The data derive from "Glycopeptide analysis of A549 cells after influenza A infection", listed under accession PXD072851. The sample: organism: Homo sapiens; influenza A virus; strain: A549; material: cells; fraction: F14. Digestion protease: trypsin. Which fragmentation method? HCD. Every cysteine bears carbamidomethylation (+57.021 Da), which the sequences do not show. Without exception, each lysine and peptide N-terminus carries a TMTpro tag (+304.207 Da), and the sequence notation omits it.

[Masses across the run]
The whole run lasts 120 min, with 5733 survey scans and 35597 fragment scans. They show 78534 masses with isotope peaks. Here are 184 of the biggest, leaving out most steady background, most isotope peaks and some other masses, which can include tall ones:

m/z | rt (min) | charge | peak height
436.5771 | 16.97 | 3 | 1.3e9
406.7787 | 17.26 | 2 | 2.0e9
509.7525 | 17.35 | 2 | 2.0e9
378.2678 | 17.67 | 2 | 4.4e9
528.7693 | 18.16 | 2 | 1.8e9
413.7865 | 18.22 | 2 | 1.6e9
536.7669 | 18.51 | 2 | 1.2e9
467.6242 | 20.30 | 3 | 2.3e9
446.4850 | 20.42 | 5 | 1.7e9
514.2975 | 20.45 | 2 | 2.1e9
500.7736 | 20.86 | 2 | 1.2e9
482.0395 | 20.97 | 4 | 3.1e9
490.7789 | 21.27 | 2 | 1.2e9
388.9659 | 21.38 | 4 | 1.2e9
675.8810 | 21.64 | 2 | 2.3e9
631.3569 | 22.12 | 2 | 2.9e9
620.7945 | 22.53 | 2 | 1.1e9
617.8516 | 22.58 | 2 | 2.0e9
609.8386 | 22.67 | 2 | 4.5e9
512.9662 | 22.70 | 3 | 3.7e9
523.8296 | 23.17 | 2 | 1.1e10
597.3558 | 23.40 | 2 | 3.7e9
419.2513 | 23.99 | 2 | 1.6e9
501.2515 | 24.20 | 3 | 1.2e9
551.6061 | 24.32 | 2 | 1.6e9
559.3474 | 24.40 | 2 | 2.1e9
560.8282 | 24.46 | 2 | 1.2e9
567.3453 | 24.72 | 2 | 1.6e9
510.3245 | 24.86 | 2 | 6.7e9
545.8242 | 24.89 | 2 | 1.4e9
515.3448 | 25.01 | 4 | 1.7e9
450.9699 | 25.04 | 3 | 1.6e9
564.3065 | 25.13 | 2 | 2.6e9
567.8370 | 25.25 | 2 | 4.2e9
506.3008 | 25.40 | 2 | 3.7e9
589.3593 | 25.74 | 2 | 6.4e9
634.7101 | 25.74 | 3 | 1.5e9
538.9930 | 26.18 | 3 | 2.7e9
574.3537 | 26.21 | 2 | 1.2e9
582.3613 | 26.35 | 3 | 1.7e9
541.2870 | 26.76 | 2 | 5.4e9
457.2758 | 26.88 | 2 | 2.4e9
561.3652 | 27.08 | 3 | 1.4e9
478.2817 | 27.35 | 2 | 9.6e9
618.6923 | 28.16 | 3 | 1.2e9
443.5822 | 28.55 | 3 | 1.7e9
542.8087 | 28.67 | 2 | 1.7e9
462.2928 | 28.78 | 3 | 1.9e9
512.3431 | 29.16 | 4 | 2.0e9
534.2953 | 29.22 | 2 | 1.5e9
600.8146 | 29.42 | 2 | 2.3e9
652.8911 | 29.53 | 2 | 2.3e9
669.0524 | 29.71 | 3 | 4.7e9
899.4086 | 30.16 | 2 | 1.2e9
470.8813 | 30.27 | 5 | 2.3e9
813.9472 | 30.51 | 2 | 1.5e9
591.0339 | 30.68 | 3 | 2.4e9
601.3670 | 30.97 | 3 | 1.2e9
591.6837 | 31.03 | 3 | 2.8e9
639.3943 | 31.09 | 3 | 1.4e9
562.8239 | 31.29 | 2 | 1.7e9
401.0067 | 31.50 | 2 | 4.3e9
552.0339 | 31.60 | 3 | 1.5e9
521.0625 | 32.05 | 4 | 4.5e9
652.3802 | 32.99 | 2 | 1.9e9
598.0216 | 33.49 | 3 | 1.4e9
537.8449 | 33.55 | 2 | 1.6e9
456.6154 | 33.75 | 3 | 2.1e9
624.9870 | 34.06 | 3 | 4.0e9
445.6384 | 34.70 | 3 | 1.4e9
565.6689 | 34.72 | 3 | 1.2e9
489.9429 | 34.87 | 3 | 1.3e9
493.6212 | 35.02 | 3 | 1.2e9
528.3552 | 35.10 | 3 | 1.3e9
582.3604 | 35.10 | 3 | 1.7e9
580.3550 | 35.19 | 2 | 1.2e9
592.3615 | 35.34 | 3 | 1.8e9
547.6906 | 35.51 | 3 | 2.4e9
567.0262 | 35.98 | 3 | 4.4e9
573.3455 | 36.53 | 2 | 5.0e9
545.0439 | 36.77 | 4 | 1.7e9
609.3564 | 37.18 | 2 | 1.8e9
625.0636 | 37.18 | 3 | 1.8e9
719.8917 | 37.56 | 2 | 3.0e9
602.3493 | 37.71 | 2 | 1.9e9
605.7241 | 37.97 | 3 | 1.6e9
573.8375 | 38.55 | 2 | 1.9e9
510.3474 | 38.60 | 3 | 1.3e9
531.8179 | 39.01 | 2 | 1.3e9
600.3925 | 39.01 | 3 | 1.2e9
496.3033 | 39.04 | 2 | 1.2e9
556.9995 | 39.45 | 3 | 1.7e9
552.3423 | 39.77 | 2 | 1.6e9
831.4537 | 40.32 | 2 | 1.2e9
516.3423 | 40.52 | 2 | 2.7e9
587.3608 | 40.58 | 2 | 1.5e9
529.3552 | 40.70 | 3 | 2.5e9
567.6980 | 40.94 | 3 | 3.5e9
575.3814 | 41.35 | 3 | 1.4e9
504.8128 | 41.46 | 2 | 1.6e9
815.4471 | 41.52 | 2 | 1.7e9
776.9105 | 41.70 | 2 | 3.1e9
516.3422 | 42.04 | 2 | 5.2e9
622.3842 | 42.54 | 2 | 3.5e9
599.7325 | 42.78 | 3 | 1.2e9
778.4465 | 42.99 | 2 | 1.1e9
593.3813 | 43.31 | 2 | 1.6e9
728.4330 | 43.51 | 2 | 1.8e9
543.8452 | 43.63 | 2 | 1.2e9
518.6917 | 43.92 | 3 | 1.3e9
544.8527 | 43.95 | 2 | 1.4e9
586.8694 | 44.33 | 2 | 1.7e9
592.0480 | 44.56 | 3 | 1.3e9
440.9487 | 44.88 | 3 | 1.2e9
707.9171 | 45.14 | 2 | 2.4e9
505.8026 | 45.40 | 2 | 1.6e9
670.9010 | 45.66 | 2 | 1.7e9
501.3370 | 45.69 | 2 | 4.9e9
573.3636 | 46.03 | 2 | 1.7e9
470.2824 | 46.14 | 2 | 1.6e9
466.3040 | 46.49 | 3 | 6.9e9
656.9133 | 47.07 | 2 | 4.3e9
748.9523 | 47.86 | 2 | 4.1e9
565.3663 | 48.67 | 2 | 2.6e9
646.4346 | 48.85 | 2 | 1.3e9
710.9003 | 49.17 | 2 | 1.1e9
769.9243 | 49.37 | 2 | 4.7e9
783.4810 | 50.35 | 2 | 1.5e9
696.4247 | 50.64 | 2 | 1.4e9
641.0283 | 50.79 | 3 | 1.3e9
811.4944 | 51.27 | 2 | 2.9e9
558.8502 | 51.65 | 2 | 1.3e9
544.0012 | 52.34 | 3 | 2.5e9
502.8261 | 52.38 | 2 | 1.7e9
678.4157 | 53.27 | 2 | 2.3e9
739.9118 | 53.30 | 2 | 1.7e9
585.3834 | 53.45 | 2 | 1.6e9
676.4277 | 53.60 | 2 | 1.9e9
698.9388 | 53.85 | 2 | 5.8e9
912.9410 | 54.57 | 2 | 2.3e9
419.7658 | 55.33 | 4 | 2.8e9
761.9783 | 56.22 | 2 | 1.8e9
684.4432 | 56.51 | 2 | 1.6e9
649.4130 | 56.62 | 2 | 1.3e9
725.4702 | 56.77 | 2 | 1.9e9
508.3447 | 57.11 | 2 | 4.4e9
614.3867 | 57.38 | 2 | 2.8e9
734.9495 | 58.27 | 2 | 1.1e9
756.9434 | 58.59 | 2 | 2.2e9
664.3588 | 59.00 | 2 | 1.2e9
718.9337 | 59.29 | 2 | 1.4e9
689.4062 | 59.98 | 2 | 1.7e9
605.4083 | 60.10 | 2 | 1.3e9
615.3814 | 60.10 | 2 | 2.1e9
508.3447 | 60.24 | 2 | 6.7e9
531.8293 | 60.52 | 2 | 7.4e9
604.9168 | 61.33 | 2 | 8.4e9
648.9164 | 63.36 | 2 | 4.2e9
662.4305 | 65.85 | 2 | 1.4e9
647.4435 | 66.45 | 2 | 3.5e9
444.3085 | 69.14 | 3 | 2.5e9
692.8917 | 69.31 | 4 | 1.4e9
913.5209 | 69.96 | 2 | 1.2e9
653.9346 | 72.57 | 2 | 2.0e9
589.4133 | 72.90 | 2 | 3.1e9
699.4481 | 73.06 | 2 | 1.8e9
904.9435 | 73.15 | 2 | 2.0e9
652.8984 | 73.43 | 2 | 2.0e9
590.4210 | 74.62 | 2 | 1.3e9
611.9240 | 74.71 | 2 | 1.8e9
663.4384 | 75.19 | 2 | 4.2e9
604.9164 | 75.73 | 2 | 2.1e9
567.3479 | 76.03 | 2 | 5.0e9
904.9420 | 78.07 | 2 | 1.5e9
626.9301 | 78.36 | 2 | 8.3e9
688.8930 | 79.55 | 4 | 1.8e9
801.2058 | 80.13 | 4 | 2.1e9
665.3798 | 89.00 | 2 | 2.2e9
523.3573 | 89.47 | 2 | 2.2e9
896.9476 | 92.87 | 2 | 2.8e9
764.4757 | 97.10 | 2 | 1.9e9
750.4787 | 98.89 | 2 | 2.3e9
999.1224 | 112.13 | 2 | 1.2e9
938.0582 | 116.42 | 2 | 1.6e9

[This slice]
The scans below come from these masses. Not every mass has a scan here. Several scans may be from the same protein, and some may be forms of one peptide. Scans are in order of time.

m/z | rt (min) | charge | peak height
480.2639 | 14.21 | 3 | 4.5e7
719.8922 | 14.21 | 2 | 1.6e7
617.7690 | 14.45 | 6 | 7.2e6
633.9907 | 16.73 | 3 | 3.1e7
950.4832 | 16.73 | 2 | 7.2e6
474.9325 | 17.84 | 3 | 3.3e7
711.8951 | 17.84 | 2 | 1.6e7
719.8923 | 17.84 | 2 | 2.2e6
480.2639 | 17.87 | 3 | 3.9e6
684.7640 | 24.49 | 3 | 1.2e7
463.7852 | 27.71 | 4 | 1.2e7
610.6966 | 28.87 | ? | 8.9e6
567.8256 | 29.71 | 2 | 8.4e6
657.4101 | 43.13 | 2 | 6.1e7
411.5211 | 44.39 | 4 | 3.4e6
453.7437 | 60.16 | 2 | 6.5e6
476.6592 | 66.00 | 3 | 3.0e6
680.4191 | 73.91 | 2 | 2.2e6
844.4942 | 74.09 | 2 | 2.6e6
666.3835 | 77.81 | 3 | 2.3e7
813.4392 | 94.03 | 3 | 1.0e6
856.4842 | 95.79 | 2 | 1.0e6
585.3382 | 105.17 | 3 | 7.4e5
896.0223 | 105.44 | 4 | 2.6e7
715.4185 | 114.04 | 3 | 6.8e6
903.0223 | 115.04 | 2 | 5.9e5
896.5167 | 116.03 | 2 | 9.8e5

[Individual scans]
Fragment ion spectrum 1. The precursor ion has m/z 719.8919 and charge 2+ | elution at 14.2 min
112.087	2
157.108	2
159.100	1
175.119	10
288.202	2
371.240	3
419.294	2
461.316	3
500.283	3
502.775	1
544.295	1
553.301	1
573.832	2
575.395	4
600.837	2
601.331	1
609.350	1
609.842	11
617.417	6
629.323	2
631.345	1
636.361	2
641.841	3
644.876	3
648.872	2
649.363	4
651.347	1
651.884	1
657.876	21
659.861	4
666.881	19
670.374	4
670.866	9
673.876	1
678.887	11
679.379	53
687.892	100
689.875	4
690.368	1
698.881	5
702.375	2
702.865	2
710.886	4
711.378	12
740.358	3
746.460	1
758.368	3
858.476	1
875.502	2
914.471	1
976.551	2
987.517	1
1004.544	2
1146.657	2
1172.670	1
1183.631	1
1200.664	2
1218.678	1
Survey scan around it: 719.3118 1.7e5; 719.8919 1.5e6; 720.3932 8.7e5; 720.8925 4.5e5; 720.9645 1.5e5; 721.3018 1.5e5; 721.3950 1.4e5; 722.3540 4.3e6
Match: RREEEM[Oxidation]IR (prob. 90%)
Protein: Paraspeckle component 1 (PSPC1, Q8WXF1)
Peak annotations:
* 112.087 = R-NH3 immonium
* 157.108 = y1-H2O
* 175.119 = y1
* 288.202 = y2
* 371.240 = y3-CH4SO
* 461.316 = b1
* 500.283 = y4-CH4SO
* 502.775 = b5 2+
* 617.417 = b2
* 629.323 = y5-CH4SO
* 687.892 = precursor-CH4SO 2+
* 710.886 = precursor-H2O 2+
* 711.378 = precursor-NH3 2+
* 746.460 = b3
* 758.368 = y6-CH4SO
* 858.476 = b4-NH3
* 875.502 = b4
* 914.471 = y7-CH4SO
* 976.551 = a5
* 987.517 = b5-NH3
* 1004.544 = b5
* 1200.664 = b7-CH4SO

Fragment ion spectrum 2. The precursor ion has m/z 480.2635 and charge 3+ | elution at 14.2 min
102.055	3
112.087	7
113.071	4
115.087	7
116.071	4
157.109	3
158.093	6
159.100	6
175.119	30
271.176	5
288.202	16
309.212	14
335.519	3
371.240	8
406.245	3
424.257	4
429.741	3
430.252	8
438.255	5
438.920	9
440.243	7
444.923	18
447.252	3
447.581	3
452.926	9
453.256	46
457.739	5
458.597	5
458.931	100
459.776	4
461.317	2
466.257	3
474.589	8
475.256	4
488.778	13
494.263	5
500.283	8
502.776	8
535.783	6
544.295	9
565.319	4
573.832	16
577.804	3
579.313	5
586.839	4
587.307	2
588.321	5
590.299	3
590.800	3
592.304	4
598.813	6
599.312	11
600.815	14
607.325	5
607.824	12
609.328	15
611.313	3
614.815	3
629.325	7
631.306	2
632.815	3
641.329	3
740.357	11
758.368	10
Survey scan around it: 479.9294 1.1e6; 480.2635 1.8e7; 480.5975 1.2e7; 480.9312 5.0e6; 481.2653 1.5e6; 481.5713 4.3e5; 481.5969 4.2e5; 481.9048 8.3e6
Same neutral mass as scan 1, at another charge and at about the same time. Recurring here: that scan's b1, b5 2+, y1 and y2.
Match: RREEEM[Oxidation]IR (prob. 99%)
Protein: Paraspeckle component 1 (PSPC1, Q8WXF1)
Peak annotations:
* 102.055 = E immonium
* 112.087 = R-NH3 immonium
* 157.109 = y1-H2O
* 158.093 = y1-NH3
* 175.119 = y1
* 271.176 = y2-NH3
* 288.202 = y2
* 309.212 = b2 2+
* 371.240 = y3-CH4SO
* 429.741 = b4-NH3 2+
* 438.255 = b4 2+
* 458.931 = precursor-CH4SO 3+
* 461.317 = b1
* 474.589 = precursor-NH3 3+
* 494.263 = b5-NH3 2+
* 500.283 = y4-CH4SO
* 502.776 = b5 2+
* 629.325 = y5-CH4SO
* 758.368 = y6-CH4SO

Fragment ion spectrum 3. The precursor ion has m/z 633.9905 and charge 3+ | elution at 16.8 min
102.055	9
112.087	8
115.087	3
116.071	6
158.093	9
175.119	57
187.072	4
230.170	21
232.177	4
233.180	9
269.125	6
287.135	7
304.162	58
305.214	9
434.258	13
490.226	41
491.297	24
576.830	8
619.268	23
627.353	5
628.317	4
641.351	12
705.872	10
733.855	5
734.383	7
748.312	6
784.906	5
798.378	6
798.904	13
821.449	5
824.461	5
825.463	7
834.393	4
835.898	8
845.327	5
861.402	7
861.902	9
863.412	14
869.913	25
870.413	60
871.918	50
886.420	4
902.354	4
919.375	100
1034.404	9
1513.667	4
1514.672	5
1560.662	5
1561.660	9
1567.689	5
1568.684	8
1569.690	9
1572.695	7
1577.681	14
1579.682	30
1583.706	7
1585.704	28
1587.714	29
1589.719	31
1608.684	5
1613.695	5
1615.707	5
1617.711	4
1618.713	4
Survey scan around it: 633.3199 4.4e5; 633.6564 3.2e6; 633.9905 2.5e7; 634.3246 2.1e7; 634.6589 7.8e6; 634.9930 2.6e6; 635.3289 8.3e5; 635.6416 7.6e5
Match: EKN[Deamidated]GNEEGEER (prob. 99%)
Protein: BOS complex subunit NOMO1 (NOMO1, Q15155) (or a close relative)
Peak annotations:
* 102.055 = E immonium
* 112.087 = R-NH3 immonium
* 158.093 = y1-NH3
* 175.119 = y1
* 187.072 = internal-EG
* 287.135 = y2-NH3
* 304.162 = y2
* 305.214 = whole tag
* 434.258 = b1
* 490.226 = y4
* 491.297 = b3 2+
* 576.830 = b5 2+
* 619.268 = y5
* 628.317 = precursor-NH3 3+
* 641.351 = b6 2+
* 705.872 = b7 2+
* 733.855 = y10 2+
* 734.383 = b8 2+
* 748.312 = y6
* 798.904 = b9 2+
* 845.327 = y7-NH3
* 902.354 = y8-NH3
* 919.375 = y8
* 1034.404 = y9

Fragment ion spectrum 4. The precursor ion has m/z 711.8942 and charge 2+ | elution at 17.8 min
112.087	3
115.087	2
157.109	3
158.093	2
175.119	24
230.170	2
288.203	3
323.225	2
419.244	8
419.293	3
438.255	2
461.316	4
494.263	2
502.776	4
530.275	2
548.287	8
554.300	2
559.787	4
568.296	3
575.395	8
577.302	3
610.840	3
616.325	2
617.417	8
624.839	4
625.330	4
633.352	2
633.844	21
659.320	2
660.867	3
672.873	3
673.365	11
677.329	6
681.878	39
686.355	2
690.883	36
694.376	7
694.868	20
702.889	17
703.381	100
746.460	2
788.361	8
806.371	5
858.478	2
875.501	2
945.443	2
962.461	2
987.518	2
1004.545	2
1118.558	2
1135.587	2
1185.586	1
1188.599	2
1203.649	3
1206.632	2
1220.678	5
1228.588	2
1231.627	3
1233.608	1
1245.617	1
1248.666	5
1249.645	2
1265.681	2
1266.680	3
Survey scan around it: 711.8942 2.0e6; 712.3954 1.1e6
Relative to scan 2, this peptide measures about 15.99 Da lighter. Shared peaks include that scan's b1, b4 2+, b5 2+, y1 and y2.
Match: RREEEMIR (prob. 99%)
Protein: Paraspeckle component 1 (PSPC1, Q8WXF1)
Peak annotations:
* 112.087 = R-NH3 immonium
* 157.109 = y1-H2O
* 158.093 = y1-NH3
* 175.119 = y1
* 288.203 = y2
* 419.244 = y3
* 438.255 = b4 2+
* 461.316 = b1
* 494.263 = b5-NH3 2+
* 502.776 = b5 2+
* 530.275 = y4-H2O
* 548.287 = y4
* 559.787 = b6-NH3 2+
* 568.296 = b6 2+
* 616.325 = b7-NH3 2+
* 617.417 = b2
* 624.839 = b7 2+
* 659.320 = y5-H2O
* 677.329 = y5
* 702.889 = precursor-H2O 2+
* 703.381 = precursor-NH3 2+
* 746.460 = b3
* 788.361 = y6-H2O
* 806.371 = y6
* 858.478 = b4-NH3
* 875.501 = b4
* 945.443 = y7-NH3
* 987.518 = b5-NH3
* 1004.545 = b5
* 1118.558 = b6-NH3
* 1135.587 = b6
* 1220.678 = a7
* 1248.666 = b7

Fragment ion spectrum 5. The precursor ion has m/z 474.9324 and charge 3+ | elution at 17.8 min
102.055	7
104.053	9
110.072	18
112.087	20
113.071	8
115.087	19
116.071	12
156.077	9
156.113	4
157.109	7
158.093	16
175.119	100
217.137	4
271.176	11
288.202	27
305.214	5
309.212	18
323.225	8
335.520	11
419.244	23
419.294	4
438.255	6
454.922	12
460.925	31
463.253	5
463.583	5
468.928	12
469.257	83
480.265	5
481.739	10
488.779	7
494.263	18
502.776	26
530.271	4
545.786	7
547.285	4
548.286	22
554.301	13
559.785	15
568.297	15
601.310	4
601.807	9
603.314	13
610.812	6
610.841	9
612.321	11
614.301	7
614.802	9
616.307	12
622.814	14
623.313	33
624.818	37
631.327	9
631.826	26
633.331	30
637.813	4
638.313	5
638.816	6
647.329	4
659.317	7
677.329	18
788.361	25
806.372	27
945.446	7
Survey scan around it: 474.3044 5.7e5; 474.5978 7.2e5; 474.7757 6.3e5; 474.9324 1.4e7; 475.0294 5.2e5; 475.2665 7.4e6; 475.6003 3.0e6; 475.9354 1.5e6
The same neutral mass as scan 4, in a different charge state and at about the same time. The peaks in common include scan 4's b5 2+, b6 2+, y1, y2, y3, y4, y5 and y6.
Match: RREEEMIR (prob. 99%)
Protein: Paraspeckle component 1 (PSPC1, Q8WXF1)
Peak annotations:
* 102.055 = E immonium
* 104.053 = M immonium
* 112.087 = R-NH3 immonium
* 157.109 = y1-H2O
* 158.093 = y1-NH3
* 175.119 = y1
* 271.176 = y2-NH3
* 288.202 = y2
* 305.214 = whole tag
* 309.212 = b2 2+
* 419.244 = y3
* 438.255 = b4 2+
* 468.928 = precursor-H2O 3+
* 469.257 = precursor-NH3 3+
* 481.739 = y7 2+
* 494.263 = b5-NH3 2+
* 502.776 = b5 2+
* 530.271 = y4-H2O
* 548.286 = y4
* 559.785 = b6-NH3 2+
* 568.297 = b6 2+
* 659.317 = y5-H2O
* 677.329 = y5
* 788.361 = y6-H2O
* 806.372 = y6
* 945.446 = y7-NH3

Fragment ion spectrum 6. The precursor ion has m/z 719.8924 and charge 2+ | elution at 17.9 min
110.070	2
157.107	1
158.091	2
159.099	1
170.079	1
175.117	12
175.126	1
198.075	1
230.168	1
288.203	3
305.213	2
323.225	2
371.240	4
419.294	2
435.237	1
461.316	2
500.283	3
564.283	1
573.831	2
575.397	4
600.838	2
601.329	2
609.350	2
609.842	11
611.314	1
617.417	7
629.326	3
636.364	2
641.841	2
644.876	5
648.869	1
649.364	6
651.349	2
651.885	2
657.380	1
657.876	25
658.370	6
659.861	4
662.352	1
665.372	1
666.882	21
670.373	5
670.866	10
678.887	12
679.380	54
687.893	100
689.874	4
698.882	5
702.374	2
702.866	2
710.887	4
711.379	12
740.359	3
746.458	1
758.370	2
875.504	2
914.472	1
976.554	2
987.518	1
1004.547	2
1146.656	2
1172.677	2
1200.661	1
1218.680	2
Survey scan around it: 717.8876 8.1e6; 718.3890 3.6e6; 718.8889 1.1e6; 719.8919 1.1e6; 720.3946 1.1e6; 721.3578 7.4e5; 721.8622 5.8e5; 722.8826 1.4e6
The same precursor as scan 1, but 4 min later. The peaks in common include that scan's b1, b2, b3, b4, b5, y1 and y2.
Match: RREEEM[Oxidation]IR (prob. 90%)
Protein: Paraspeckle component 1 (PSPC1, Q8WXF1)
Peak annotations:
* 157.107 = y1-H2O
* 158.091 = y1-NH3
* 175.117 = y1
* 288.203 = y2
* 305.213 = whole tag
* 371.240 = y3-CH4SO
* 435.237 = y3
* 461.316 = b1
* 500.283 = y4-CH4SO
* 564.283 = y4
* 617.417 = b2
* 629.326 = y5-CH4SO
* 687.893 = precursor-CH4SO 2+
* 710.887 = precursor-H2O 2+
* 711.379 = precursor-NH3 2+
* 746.458 = b3
* 758.370 = y6-CH4SO
* 875.504 = b4
* 914.472 = y7-CH4SO
* 976.554 = a5
* 987.518 = b5-NH3
* 1004.547 = b5
* 1200.661 = b7-CH4SO

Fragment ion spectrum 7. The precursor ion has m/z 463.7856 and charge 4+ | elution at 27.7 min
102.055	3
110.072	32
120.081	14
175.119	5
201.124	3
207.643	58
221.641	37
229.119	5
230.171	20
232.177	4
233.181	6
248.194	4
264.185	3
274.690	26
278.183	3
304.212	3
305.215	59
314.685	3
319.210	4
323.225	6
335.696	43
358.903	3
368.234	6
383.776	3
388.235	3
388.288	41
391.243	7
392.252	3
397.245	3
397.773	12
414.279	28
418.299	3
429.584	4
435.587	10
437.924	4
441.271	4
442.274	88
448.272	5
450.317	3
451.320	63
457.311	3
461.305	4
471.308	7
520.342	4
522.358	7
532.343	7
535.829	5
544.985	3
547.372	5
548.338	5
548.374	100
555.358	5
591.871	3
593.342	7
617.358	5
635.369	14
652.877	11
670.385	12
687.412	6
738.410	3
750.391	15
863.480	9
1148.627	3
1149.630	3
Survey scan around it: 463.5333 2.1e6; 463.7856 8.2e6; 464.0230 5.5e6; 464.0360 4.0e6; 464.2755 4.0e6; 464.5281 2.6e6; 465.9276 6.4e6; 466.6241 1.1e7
Match: HLDKSDPK (prob. 99%)
Protein: Stalled ribosome sensor GCN1 (GCN1, Q92616)
Peak annotations:
* 110.072 = H immonium
* 201.124 = internal-LD-CO
* 221.641 = b1 2+
* 229.119 = internal-LD
* 274.690 = y2 2+
* 278.183 = b2 2+
* 305.215 = whole tag
* 335.696 = b3 2+
* 368.234 = b4 3+
* 397.245 = b5 3+
* 414.279 = a1
* 435.587 = b6 3+
* 442.274 = b1
* 451.320 = y1
* 520.342 = internal-KS
* 548.338 = internal-DK
* 548.374 = y2
* 555.358 = b2
* 591.871 = y5 2+
* 617.358 = internal-DKS-H2O
* 635.369 = internal-DKS
* 652.877 = b6 2+
* 670.385 = b3
* 750.391 = internal-DKSD

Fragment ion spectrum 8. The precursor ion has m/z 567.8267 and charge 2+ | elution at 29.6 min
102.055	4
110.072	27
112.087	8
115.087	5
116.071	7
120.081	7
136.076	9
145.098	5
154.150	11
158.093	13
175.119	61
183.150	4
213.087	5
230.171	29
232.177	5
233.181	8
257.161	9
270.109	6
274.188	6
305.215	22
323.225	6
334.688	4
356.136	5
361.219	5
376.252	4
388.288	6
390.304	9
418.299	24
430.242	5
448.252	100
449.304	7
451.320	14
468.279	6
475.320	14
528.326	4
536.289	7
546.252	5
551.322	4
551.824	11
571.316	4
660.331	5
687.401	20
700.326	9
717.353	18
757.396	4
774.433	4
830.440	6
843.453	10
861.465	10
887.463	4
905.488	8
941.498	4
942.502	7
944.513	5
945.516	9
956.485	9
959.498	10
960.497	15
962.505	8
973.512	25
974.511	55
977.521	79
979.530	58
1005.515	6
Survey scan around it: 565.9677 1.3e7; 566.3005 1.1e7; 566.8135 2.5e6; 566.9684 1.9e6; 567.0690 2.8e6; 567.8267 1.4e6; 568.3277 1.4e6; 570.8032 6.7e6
Match: LGPDSSVR (prob. 99%)
Protein: E3 ubiquitin-protein ligase HECTD1 (HECTD1, Q9ULT8)
Peak annotations:
* 112.087 = R-NH3 immonium
* 158.093 = y1-NH3
* 175.119 = y1
* 257.161 = y2-NH3
* 270.109 = internal-GPD
* 274.188 = y2
* 305.215 = whole tag
* 361.219 = y3
* 390.304 = a1
* 418.299 = b1
* 430.242 = y4-H2O
* 448.252 = y4
* 475.320 = b2
* 546.252 = y5-NH3
* 660.331 = y6
* 687.401 = b4
* 700.326 = y7-NH3
* 717.353 = y7
* 774.433 = b5
* 843.453 = b6-H2O
* 861.465 = b6

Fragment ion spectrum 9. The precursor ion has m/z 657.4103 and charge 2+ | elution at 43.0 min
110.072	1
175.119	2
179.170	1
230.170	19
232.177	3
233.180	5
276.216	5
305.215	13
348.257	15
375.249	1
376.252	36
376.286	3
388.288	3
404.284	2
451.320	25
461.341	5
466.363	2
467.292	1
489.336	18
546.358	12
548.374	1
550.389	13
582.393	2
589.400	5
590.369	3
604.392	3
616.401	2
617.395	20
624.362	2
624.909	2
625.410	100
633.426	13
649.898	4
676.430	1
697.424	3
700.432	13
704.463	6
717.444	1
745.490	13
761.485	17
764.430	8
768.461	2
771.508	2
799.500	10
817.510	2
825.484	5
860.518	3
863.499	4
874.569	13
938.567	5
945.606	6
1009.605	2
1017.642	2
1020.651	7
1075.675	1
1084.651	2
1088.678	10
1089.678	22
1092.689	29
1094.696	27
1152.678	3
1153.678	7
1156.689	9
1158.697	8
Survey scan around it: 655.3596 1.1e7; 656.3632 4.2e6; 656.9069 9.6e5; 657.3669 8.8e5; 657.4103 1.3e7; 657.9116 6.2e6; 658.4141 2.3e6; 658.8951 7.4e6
Match: ALGAM[Oxidation]VK (prob. 99%)
Protein: Stalled ribosome sensor GCN1 (GCN1, Q92616)
Peak annotations:
* 305.215 = whole tag
* 348.257 = a1
* 376.252 = b1
* 451.320 = y1
* 461.341 = a2
* 489.336 = b2
* 546.358 = b3
* 550.389 = y2
* 589.400 = a4
* 617.395 = b4
* 625.410 = precursor-CH4SO 2+
* 633.426 = y3-CH4SO
* 697.424 = y3
* 700.432 = b5-CH4SO
* 704.463 = y4-CH4SO
* 761.485 = y5-CH4SO
* 764.430 = b5
* 768.461 = y4
* 799.500 = b6-CH4SO
* 825.484 = y5
* 863.499 = b6
* 874.569 = y6-CH4SO
* 938.567 = y6

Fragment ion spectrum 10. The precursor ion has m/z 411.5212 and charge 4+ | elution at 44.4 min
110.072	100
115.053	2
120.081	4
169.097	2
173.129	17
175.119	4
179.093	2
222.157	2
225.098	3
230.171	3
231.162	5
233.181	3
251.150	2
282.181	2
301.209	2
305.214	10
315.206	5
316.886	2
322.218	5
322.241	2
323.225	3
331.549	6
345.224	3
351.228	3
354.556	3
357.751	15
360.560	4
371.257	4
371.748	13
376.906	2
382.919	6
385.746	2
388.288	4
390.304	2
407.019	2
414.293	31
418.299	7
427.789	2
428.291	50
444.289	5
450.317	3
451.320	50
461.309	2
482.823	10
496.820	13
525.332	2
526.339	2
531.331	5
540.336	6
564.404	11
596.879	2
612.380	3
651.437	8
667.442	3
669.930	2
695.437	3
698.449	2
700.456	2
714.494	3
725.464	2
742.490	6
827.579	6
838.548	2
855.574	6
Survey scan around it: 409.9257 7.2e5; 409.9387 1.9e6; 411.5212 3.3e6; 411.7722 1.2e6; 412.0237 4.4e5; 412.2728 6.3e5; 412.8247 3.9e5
Match: RPAILHSLK (prob. 99%)
Protein: Syntaxin-binding protein 5 (STXBP5, Q5T5C0) (or a close relative)
Peak annotations:
* 110.072 = H immonium
* 169.097 = internal-PA
* 225.098 = internal-HS
* 231.162 = b1 2+
* 251.150 = internal-LH
* 282.181 = internal-PAI
* 305.214 = whole tag
* 315.206 = b3 2+
* 331.549 = b6 3+
* 360.560 = b7 3+
* 371.748 = b4 2+
* 385.746 = y4-H2O 2+
* 407.019 = precursor-H2O 4+
* 428.291 = b5 2+
* 451.320 = y1
* 496.820 = b6 2+
* 531.331 = b7-H2O 2+
* 540.336 = b7 2+
* 564.404 = y2
* 596.879 = b8 2+
* 612.380 = b3-NH3
* 651.437 = y3
* 714.494 = a4
* 725.464 = b4-NH3
* 742.490 = b4
* 827.579 = a5
* 838.548 = b5-NH3
* 855.574 = b5

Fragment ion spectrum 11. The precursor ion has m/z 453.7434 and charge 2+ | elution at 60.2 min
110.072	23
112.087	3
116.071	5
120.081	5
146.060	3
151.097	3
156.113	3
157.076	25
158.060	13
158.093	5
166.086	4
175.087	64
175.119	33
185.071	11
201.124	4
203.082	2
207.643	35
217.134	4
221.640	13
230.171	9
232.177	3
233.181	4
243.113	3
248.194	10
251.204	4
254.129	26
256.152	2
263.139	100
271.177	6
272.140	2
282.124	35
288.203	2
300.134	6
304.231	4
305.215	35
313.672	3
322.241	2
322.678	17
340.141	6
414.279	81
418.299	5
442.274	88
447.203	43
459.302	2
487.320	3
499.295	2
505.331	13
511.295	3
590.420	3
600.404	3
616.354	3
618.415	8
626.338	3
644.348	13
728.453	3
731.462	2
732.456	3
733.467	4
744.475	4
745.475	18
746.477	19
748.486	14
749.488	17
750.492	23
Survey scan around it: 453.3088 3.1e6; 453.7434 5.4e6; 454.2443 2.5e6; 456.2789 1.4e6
Match: no confident match

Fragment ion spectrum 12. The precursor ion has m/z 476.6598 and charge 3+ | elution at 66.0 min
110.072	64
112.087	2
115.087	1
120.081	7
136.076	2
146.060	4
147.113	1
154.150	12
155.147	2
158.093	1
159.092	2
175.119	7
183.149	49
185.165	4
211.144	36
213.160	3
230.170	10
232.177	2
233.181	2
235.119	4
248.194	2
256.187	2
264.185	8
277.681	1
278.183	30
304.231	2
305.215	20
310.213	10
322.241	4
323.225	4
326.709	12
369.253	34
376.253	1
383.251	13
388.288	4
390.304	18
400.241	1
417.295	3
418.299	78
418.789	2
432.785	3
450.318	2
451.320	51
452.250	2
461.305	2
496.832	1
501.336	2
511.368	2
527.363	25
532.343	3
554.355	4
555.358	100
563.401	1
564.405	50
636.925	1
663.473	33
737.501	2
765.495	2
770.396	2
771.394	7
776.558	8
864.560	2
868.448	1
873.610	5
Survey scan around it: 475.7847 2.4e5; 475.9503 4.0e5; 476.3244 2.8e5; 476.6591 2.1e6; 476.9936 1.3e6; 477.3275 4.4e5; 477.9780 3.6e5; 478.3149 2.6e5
Match: LHPLVIK (prob. 99%)
Protein: Bombesin receptor-activated protein C6orf89 (C6orf89, Q6UWU4)
Peak annotations:
* 110.072 = H immonium
* 183.149 = internal-PL-CO
* 185.165 = internal-LV-CO
* 211.144 = internal-PL
* 213.160 = internal-LV
* 235.119 = internal-HP
* 278.183 = b2 2+
* 305.215 = whole tag
* 310.213 = internal-PLV
* 326.709 = b3 2+
* 383.251 = b4 2+
* 390.304 = a1
* 418.299 = b1
* 432.785 = b5 2+
* 451.320 = y1
* 527.363 = a2
* 555.358 = b2
* 564.405 = y2
* 663.473 = y3
* 737.501 = a4
* 765.495 = b4
* 776.558 = y4
* 864.560 = b5
* 873.610 = y5

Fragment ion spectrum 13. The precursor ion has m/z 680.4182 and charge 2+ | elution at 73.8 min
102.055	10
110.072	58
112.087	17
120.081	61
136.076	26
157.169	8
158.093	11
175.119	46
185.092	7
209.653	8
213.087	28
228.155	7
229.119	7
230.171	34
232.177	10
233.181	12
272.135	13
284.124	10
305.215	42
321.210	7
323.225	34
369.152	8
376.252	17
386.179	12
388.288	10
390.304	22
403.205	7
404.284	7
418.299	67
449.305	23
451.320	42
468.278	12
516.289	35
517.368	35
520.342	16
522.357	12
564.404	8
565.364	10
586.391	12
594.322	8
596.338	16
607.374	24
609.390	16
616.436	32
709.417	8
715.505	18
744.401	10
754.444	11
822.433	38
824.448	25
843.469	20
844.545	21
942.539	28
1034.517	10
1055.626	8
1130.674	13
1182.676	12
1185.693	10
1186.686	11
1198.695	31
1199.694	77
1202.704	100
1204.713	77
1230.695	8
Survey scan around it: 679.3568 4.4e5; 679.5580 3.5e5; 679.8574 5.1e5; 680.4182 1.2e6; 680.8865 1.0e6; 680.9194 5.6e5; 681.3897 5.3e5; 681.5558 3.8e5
Match: LVVVELNNR (prob. 99%)
Protein: E3 ubiquitin-protein ligase HECTD1 (HECTD1, Q9ULT8)
Peak annotations:
* 102.055 = E immonium
* 112.087 = R-NH3 immonium
* 158.093 = y1-NH3
* 175.119 = y1
* 272.135 = y2-NH3
* 305.215 = whole tag
* 386.179 = y3-NH3
* 390.304 = a1
* 403.205 = y3
* 418.299 = b1
* 516.289 = y4
* 517.368 = b2
* 616.436 = b3
* 715.505 = b4
* 744.401 = y6
* 843.469 = y7
* 844.545 = b5
* 942.539 = y8

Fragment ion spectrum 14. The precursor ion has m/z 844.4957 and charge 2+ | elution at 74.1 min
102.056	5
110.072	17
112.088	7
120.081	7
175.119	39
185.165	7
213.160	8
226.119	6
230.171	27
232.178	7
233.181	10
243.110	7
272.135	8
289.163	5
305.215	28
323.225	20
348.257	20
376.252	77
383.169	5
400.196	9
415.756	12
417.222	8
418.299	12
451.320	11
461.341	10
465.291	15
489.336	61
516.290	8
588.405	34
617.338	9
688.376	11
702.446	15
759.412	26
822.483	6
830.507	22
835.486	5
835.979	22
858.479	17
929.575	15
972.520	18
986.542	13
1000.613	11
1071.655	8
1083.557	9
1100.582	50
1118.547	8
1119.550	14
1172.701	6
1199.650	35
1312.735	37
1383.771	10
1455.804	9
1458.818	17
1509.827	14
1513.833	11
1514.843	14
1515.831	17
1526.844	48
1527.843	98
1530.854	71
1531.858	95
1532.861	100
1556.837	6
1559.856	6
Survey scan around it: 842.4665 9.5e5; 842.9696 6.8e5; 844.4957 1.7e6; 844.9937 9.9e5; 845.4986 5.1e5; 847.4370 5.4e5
Match: ALVNQVAATVQNR (prob. 99%)
Protein: Probable ATP-dependent RNA helicase DDX60 (DDX60, Q8IY21)
Peak annotations:
* 112.088 = R-NH3 immonium
* 175.119 = y1
* 185.165 = internal-LV-CO
* 213.160 = internal-LV
* 243.110 = internal-NQ
* 272.135 = y2-NH3
* 289.163 = y2
* 305.215 = whole tag
* 348.257 = a1
* 376.252 = b1
* 400.196 = y3-NH3
* 417.222 = y3
* 461.341 = a2
* 489.336 = b2
* 516.290 = y4
* 588.405 = b3
* 617.338 = y5
* 688.376 = y6
* 702.446 = b4
* 759.412 = y7
* 830.507 = b5
* 835.486 = precursor-H2O 2+
* 835.979 = precursor-NH3 2+
* 858.479 = y8
* 929.575 = b6
* 986.542 = y9
* 1000.613 = b7
* 1071.655 = b8
* 1083.557 = y10-NH3
* 1100.582 = y10
* 1172.701 = b9
* 1199.650 = y11
* 1312.735 = y12

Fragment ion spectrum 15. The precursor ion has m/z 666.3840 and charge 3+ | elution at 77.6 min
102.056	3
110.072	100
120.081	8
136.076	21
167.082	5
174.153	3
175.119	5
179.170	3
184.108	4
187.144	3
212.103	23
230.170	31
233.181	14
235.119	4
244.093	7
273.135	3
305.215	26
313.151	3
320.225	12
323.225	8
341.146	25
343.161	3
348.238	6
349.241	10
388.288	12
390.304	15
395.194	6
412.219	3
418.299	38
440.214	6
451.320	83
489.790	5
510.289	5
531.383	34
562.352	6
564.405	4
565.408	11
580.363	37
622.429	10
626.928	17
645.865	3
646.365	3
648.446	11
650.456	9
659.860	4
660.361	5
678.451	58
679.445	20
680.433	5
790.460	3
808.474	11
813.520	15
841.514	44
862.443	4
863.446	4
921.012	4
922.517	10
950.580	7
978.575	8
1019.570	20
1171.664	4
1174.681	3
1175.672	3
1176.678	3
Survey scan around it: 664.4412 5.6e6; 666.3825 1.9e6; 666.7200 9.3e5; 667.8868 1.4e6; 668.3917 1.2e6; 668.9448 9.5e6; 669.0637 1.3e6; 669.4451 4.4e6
Match: ILFYHPNEVEK (prob. 99%)
Protein: Vacuolar fusion protein CCZ1 homolog (CCZ1, P86791)
Peak annotations:
* 102.056 = E immonium
* 110.072 = H immonium
* 120.081 = F immonium
* 136.076 = Y immonium
* 184.108 = internal-PN-CO
* 212.103 = internal-PN
* 235.119 = internal-HP
* 244.093 = internal-NE
* 305.215 = whole tag
* 341.146 = internal-PNE
* 343.161 = internal-NEV
* 390.304 = a1
* 418.299 = b1
* 440.214 = internal-PNEV
* 451.320 = y1
* 489.790 = b5 2+
* 510.289 = y6 2+
* 531.383 = b2
* 562.352 = y2-H2O
* 580.363 = y2
* 650.456 = a3
* 659.860 = b8 2+
* 660.361 = b8 2+ isotope
* 678.451 = b3
* 790.460 = y4-H2O
* 808.474 = y4
* 813.520 = a4
* 841.514 = b4
* 922.517 = y5
* 950.580 = a5
* 978.575 = b5
* 1019.570 = y6
* 1171.664 = b7-H2O

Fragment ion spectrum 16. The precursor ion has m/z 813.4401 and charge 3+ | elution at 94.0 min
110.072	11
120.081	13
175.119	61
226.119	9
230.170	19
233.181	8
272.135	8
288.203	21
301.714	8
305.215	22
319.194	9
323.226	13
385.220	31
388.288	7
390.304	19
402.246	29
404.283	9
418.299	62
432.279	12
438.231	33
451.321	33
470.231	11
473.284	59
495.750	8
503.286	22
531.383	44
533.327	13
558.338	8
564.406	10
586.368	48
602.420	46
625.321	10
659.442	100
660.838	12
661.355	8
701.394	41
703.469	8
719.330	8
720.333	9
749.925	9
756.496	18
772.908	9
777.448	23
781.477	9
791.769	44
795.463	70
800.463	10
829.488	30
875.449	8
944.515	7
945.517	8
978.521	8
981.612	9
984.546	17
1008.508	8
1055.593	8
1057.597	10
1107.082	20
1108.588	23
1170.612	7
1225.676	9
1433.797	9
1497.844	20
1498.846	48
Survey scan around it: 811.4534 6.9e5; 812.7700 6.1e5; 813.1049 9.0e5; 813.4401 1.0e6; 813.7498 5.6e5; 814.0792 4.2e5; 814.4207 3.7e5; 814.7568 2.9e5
Match: SM[Oxidation]ERDPPFVLDASLGVINR isolated at M+2 (prob. 85%)
Protein: Phosphatidylinositol-3,5-bisphosphate 3-phosphatase MTMR2 (MTMR2, Q13614)
Peak annotations:
* 120.081 = F immonium
* 175.119 = y1
* 272.135 = y2-NH3
* 305.215 = whole tag
* 385.220 = y3-NH3
* 402.246 = y3
* 470.231 = b5 2+
* 558.338 = y5
* 829.488 = y8
* 875.449 = b5-CH4SO
* 944.515 = y9
* 945.517 = y9 isotope
* 1057.597 = y10
* 1497.844 = y14
* 1498.846 = y14 isotope

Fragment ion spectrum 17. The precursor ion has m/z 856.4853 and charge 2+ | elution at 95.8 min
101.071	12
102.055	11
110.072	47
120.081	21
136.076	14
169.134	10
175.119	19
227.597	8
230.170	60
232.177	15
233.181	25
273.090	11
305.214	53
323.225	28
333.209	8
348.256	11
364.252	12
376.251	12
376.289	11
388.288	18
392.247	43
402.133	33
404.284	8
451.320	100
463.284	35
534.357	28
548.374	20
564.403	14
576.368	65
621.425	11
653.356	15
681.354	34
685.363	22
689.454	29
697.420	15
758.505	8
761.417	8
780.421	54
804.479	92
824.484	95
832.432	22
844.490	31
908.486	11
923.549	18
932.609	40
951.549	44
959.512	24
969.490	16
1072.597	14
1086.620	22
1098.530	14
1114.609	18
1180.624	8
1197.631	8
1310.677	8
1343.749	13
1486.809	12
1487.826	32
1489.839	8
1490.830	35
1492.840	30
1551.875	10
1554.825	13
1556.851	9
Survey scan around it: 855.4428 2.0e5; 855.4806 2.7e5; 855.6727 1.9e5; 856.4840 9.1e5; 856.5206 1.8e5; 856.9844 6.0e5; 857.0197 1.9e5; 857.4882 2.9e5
Match: SALLDFYM[Oxidation]K (prob. 99%)
Protein: Stalled ribosome sensor GCN1 (GCN1, Q92616)
Peak annotations:
* 120.081 = F immonium
* 136.076 = Y immonium
* 305.214 = whole tag
* 364.252 = a1
* 392.247 = b1
* 451.320 = y1
* 463.284 = b2
* 534.357 = y2-CH4SO
* 548.374 = a3
* 576.368 = b3
* 689.454 = b4
* 697.420 = y3-CH4SO
* 761.417 = y3
* 804.479 = b5
* 824.484 = precursor-CH4SO 2+
* 844.490 = y4-CH4SO
* 908.486 = y4
* 923.549 = a6
* 951.549 = b6
* 959.512 = y5-CH4SO
* 1072.597 = y6-CH4SO
* 1086.620 = a7
* 1114.609 = b7

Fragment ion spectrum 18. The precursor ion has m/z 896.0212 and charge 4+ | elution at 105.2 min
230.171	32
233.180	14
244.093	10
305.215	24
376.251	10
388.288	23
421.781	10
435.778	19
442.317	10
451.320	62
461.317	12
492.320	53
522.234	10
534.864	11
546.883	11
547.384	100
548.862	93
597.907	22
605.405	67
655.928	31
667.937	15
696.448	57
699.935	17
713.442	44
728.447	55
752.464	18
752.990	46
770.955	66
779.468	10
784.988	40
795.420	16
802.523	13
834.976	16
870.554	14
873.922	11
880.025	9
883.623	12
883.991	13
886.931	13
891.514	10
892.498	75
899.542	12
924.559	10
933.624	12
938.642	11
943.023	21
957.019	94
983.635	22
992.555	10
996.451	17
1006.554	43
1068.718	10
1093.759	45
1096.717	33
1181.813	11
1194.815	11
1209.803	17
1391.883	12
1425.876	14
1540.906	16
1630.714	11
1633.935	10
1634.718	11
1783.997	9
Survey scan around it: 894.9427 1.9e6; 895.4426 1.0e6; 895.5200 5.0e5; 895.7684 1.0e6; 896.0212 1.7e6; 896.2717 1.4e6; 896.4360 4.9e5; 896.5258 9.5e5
Match: RPNVVLLLTDDQDEVLGGM[Oxidation]TPLKK isolated at M+1 (prob. 99%)
Protein: N-acetylglucosamine-6-sulfatase (GNS, P15586)
Peak annotations:
* 244.093 = internal-DQ
* 305.215 = whole tag
* 435.778 = b5 2+
* 442.317 = y2 2+
* 451.320 = y1
* 461.317 = b1
* 492.320 = b6 2+
* 547.384 = y4 2+
* 548.862 = b7 2+
* 597.907 = y5 2+
* 605.405 = b8 2+
* 655.928 = b9 2+
* 667.937 = y7-CH4SO 2+
* 696.448 = y8-CH4SO 2+
* 699.935 = y7 2+
* 713.442 = b10 2+
* 728.447 = y8 2+
* 752.990 = y9-CH4SO 2+
* 770.955 = b11 2+
* 784.988 = y9 2+
* 870.554 = b5
* 883.623 = y2
* 883.991 = b13-NH3 2+
* 891.514 = precursor-NH3 4+
* 892.498 = b13 2+
* 957.019 = b14 2+
* 983.635 = b6
* 1006.554 = b15 2+
* 1068.718 = a7
* 1093.759 = y4
* 1096.717 = b7
* 1181.813 = a8
* 1194.815 = y5
* 1209.803 = b8
* 1391.883 = y8-CH4SO
* 1425.876 = b10
* 1540.906 = b11
* 1783.997 = b13

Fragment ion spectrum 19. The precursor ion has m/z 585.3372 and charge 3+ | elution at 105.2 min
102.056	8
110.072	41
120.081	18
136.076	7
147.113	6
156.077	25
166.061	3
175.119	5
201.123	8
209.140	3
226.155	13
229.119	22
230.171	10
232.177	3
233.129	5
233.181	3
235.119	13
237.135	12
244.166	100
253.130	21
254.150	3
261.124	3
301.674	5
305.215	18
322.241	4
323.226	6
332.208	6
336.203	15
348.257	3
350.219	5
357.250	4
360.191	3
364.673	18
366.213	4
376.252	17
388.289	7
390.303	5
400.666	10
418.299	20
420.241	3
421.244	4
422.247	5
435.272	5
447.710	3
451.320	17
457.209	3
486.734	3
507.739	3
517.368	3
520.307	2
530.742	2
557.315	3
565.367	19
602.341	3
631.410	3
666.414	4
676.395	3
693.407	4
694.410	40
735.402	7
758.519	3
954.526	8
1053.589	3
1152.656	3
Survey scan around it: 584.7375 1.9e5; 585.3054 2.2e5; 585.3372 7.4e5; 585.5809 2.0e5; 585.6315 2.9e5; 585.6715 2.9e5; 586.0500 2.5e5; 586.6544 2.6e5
Match: LFEPYVVHVLPH (prob. 99%)
Protein: Stalled ribosome sensor GCN1 (GCN1, Q92616)
Peak annotations:
* 102.056 = E immonium
* 110.072 = H immonium
* 120.081 = F immonium
* 136.076 = Y immonium
* 156.077 = y1
* 235.119 = y2-H2O
* 253.130 = y2
* 301.674 = y5 2+
* 305.215 = whole tag
* 336.203 = internal-VVH
* 350.219 = internal-HVL
* 360.191 = internal-PYV
* 366.213 = y3
* 390.303 = a1
* 418.299 = b1
* 435.272 = internal-VVHV
* 565.367 = b2
* 602.341 = y5
* 666.414 = a3
* 676.395 = b3-H2O
* 694.410 = b3
* 954.526 = b5
* 1053.589 = b6
* 1152.656 = b7

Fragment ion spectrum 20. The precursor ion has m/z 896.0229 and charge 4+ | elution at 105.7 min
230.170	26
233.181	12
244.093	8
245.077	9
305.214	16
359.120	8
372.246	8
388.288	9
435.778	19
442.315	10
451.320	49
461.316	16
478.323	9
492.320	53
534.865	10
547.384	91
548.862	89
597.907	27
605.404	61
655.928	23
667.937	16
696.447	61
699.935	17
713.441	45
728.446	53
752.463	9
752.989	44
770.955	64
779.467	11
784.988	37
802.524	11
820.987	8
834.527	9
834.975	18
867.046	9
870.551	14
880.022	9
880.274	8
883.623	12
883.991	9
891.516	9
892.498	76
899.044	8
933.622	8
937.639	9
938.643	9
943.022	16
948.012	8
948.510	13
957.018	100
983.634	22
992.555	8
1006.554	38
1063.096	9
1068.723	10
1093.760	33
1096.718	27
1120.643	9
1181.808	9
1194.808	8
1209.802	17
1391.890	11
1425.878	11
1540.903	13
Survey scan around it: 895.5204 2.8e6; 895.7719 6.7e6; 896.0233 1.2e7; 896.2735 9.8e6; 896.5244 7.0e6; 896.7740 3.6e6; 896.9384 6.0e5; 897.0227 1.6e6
Match: RPNVVLLLTDDQDEVLGGM[Oxidation]TPLKK isolated at M+1 (prob. 99%)
Protein: N-acetylglucosamine-6-sulfatase (GNS, P15586)
Peak annotations:
* 244.093 = internal-DQ
* 245.077 = internal-DE
* 305.214 = whole tag
* 359.120 = internal-DDQ
* 435.778 = b5 2+
* 442.315 = y2 2+
* 451.320 = y1
* 461.316 = b1
* 492.320 = b6 2+
* 547.384 = y4 2+
* 548.862 = b7 2+
* 597.907 = y5 2+
* 605.404 = b8 2+
* 655.928 = b9 2+
* 667.937 = y7-CH4SO 2+
* 696.447 = y8-CH4SO 2+
* 699.935 = y7 2+
* 713.441 = b10 2+
* 728.446 = y8 2+
* 752.989 = y9-CH4SO 2+
* 770.955 = b11 2+
* 784.988 = y9 2+
* 802.524 = y10-CH4SO 2+
* 834.527 = y10 2+
* 867.046 = y11-CH4SO 2+
* 870.551 = b5
* 883.623 = y2
* 883.991 = b13-NH3 2+
* 891.516 = precursor-NH3 4+
* 892.498 = b13 2+
* 899.044 = y11 2+
* 948.012 = b14-H2O 2+
* 948.510 = b14-NH3 2+
* 957.018 = b14 2+
* 983.634 = b6
* 1006.554 = b15 2+
* 1063.096 = b16 2+
* 1068.723 = a7
* 1093.760 = y4
* 1096.718 = b7
* 1181.808 = a8
* 1194.808 = y5
* 1209.802 = b8
* 1391.890 = y8-CH4SO
* 1425.878 = b10
* 1540.903 = b11

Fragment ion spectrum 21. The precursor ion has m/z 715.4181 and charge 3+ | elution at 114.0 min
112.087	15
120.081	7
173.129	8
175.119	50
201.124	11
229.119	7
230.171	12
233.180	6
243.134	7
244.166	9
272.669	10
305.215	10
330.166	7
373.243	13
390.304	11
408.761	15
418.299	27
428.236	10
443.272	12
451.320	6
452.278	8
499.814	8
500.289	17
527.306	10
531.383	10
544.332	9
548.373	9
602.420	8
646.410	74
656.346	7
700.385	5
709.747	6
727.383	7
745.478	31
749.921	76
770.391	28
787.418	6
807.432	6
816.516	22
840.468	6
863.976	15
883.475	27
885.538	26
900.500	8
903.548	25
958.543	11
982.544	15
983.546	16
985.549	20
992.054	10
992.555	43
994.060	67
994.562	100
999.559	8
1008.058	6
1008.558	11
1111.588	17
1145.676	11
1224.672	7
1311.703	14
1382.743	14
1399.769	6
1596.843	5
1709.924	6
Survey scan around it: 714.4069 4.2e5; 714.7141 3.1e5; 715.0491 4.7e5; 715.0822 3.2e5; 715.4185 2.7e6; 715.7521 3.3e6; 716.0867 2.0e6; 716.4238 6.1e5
Match: ILDVASLEVLNEVNRR (prob. 99%)
Protein: Stalled ribosome sensor GCN1 (GCN1, Q92616)
Peak annotations:
* 112.087 = R-NH3 immonium
* 173.129 = internal-SL-CO
* 175.119 = y1
* 201.124 = internal-SL
* 229.119 = internal-LD
* 243.134 = internal-LE
* 272.669 = y4 2+
* 305.215 = whole tag
* 330.166 = internal-SLE
* 390.304 = a1
* 418.299 = b1
* 428.236 = y3-NH3
* 500.289 = y8 2+
* 527.306 = y4-NH3
* 531.383 = b2
* 544.332 = y4
* 646.410 = b3
* 656.346 = y5-NH3
* 700.385 = y12 2+
* 709.747 = precursor-NH3 3+
* 745.478 = b4
* 749.921 = y13 2+
* 770.391 = y6-NH3
* 787.418 = y6
* 807.432 = y14 2+
* 816.516 = b5
* 863.976 = y15 2+
* 883.475 = y7-NH3
* 885.538 = b6-H2O
* 900.500 = y7
* 903.548 = b6
* 982.544 = y8-NH3
* 983.546 = y8-NH3 isotope
* 1111.588 = y9-NH3
* 1145.676 = b8
* 1224.672 = y10-NH3
* 1311.703 = y11-NH3
* 1382.743 = y12-NH3
* 1399.769 = y12
* 1596.843 = y14-NH3
* 1709.924 = y15-NH3

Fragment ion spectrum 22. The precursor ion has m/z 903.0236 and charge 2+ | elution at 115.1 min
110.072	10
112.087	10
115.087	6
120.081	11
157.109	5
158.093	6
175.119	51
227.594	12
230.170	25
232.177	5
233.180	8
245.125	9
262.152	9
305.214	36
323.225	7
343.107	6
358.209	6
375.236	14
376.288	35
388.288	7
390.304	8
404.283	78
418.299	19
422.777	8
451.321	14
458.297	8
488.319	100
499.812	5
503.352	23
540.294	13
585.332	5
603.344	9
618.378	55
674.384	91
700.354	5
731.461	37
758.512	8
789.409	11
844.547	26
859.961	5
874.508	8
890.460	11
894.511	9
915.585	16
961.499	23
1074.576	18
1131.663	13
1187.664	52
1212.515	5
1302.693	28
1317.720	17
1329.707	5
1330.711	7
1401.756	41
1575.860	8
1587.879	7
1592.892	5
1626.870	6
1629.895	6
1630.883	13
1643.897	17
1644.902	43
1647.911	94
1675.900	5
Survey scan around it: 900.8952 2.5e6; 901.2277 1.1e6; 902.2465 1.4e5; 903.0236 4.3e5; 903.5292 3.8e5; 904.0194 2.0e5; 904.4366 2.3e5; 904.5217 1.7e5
Match: VVDLLATDADIISR (prob. 99%)
Protein: Adenylosuccinate synthetase isozyme 1 (ADSS1, Q8N142)
Peak annotations:
* 112.087 = R-NH3 immonium
* 157.109 = y1-H2O
* 158.093 = y1-NH3
* 175.119 = y1
* 245.125 = y2-NH3
* 262.152 = y2
* 305.214 = whole tag
* 358.209 = y3-NH3
* 375.236 = y3
* 376.288 = a1
* 404.283 = b1
* 488.319 = y4
* 503.352 = b2
* 585.332 = y5-H2O
* 603.344 = y5
* 618.378 = b3
* 674.384 = y6
* 731.461 = b4
* 789.409 = y7
* 844.547 = b5
* 890.460 = y8
* 894.511 = precursor-NH3 2+
* 915.585 = b6
* 961.499 = y9
* 1074.576 = y10
* 1131.663 = b8
* 1187.664 = y11
* 1302.693 = y12
* 1317.720 = b10
* 1401.756 = y13

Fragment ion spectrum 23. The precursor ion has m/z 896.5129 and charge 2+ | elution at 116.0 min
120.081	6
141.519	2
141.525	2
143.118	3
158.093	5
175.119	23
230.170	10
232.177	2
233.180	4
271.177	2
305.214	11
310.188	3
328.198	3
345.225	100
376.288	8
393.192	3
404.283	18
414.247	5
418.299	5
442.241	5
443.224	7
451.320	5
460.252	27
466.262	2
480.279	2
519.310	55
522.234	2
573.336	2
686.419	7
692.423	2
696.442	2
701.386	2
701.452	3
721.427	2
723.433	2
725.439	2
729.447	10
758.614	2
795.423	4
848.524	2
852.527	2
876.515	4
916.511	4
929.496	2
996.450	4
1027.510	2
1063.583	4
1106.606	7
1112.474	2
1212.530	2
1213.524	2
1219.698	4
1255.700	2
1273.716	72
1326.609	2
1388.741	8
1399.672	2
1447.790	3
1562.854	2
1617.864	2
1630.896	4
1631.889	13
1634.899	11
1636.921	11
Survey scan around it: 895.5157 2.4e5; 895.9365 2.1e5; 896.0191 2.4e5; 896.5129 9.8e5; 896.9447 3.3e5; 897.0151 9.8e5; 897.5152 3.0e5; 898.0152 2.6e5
Match: VDPLFTELLN[Deamidated]GIR (prob. 99%)
Protein: Stalled ribosome sensor GCN1 (GCN1, Q92616)
Peak annotations:
* 120.081 = F immonium
* 158.093 = y1-NH3
* 175.119 = y1
* 271.177 = y2-NH3
* 305.214 = whole tag
* 328.198 = y3-NH3
* 345.225 = y3
* 376.288 = a1
* 404.283 = b1
* 442.241 = y4-H2O
* 443.224 = y4-NH3
* 460.252 = y4
* 519.310 = b2
* 573.336 = y5
* 686.419 = y6
* 701.386 = internal-PLFTEL
* 701.452 = a4
* 729.447 = b4
* 848.524 = a5
* 876.515 = b5
* 916.511 = y8
* 1063.583 = y9
* 1106.606 = b7
* 1219.698 = b8
* 1255.700 = y11-H2O
* 1273.716 = y11
* 1388.741 = y12
* 1447.790 = b10

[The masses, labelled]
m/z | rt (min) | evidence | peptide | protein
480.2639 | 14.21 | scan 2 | RREEEM[Oxidation]IR | PSPC1
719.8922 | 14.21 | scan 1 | RREEEM[Oxidation]IR | PSPC1
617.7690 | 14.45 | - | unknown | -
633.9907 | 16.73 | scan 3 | EKN[Deamidated]GNEEGEER | NOMO1 (or a close relative)
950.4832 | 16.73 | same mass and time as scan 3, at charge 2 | EKN[Deamidated]GNEEGEER | NOMO1 (or a close relative)
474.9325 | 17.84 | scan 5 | RREEEMIR | PSPC1
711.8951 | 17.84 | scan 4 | RREEEMIR | PSPC1
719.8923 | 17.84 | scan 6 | RREEEM[Oxidation]IR | PSPC1
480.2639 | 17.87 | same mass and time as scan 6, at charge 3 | RREEEM[Oxidation]IR | PSPC1
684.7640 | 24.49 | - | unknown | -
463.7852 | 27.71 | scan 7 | HLDKSDPK | GCN1
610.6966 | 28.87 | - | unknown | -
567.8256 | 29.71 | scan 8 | LGPDSSVR | HECTD1
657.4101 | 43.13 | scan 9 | ALGAM[Oxidation]VK | GCN1
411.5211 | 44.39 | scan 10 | RPAILHSLK | STXBP5 (or a close relative)
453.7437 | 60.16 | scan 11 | unknown | -
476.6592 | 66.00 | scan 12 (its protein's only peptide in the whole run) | LHPLVIK | C6orf89 (rests on one peptide)
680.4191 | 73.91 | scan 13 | LVVVELNNR | HECTD1
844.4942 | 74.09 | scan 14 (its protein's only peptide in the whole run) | ALVNQVAATVQNR | DDX60 (rests on one peptide)
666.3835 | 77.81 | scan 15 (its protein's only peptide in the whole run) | ILFYHPNEVEK | CCZ1 (rests on one peptide)
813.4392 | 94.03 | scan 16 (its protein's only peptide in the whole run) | SM[Oxidation]ERDPPFVLDASLGVINR isolated at M+2 | MTMR2 (rests on one peptide)
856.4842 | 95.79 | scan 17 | SALLDFYM[Oxidation]K | GCN1
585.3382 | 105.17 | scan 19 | LFEPYVVHVLPH | GCN1
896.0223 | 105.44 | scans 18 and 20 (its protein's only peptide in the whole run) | RPNVVLLLTDDQDEVLGGM[Oxidation]TPLKK isolated at M+1 | GNS (rests on one peptide)
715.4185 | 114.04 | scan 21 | ILDVASLEVLNEVNRR | GCN1
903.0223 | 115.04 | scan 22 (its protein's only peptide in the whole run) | VVDLLATDADIISR | ADSS1 (rests on one peptide)
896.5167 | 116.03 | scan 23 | VDPLFTELLN[Deamidated]GIR | GCN1

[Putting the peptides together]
- Scans 7, 9, 17, 19, 21 and 23: 6 peptides of Stalled ribosome sensor GCN1 (GCN1, Q92616). These scans cover residues 221-229, 1329-1336, 1452-1463, 1680-1686, 2381-2393 and 2635-2650 of its 2671 residues.
- Scans 8 and 13: 2 peptides of E3 ubiquitin-protein ligase HECTD1 (HECTD1, Q9ULT8). These scans cover residues 106-114 and 1464-1471 of its 2610 residues.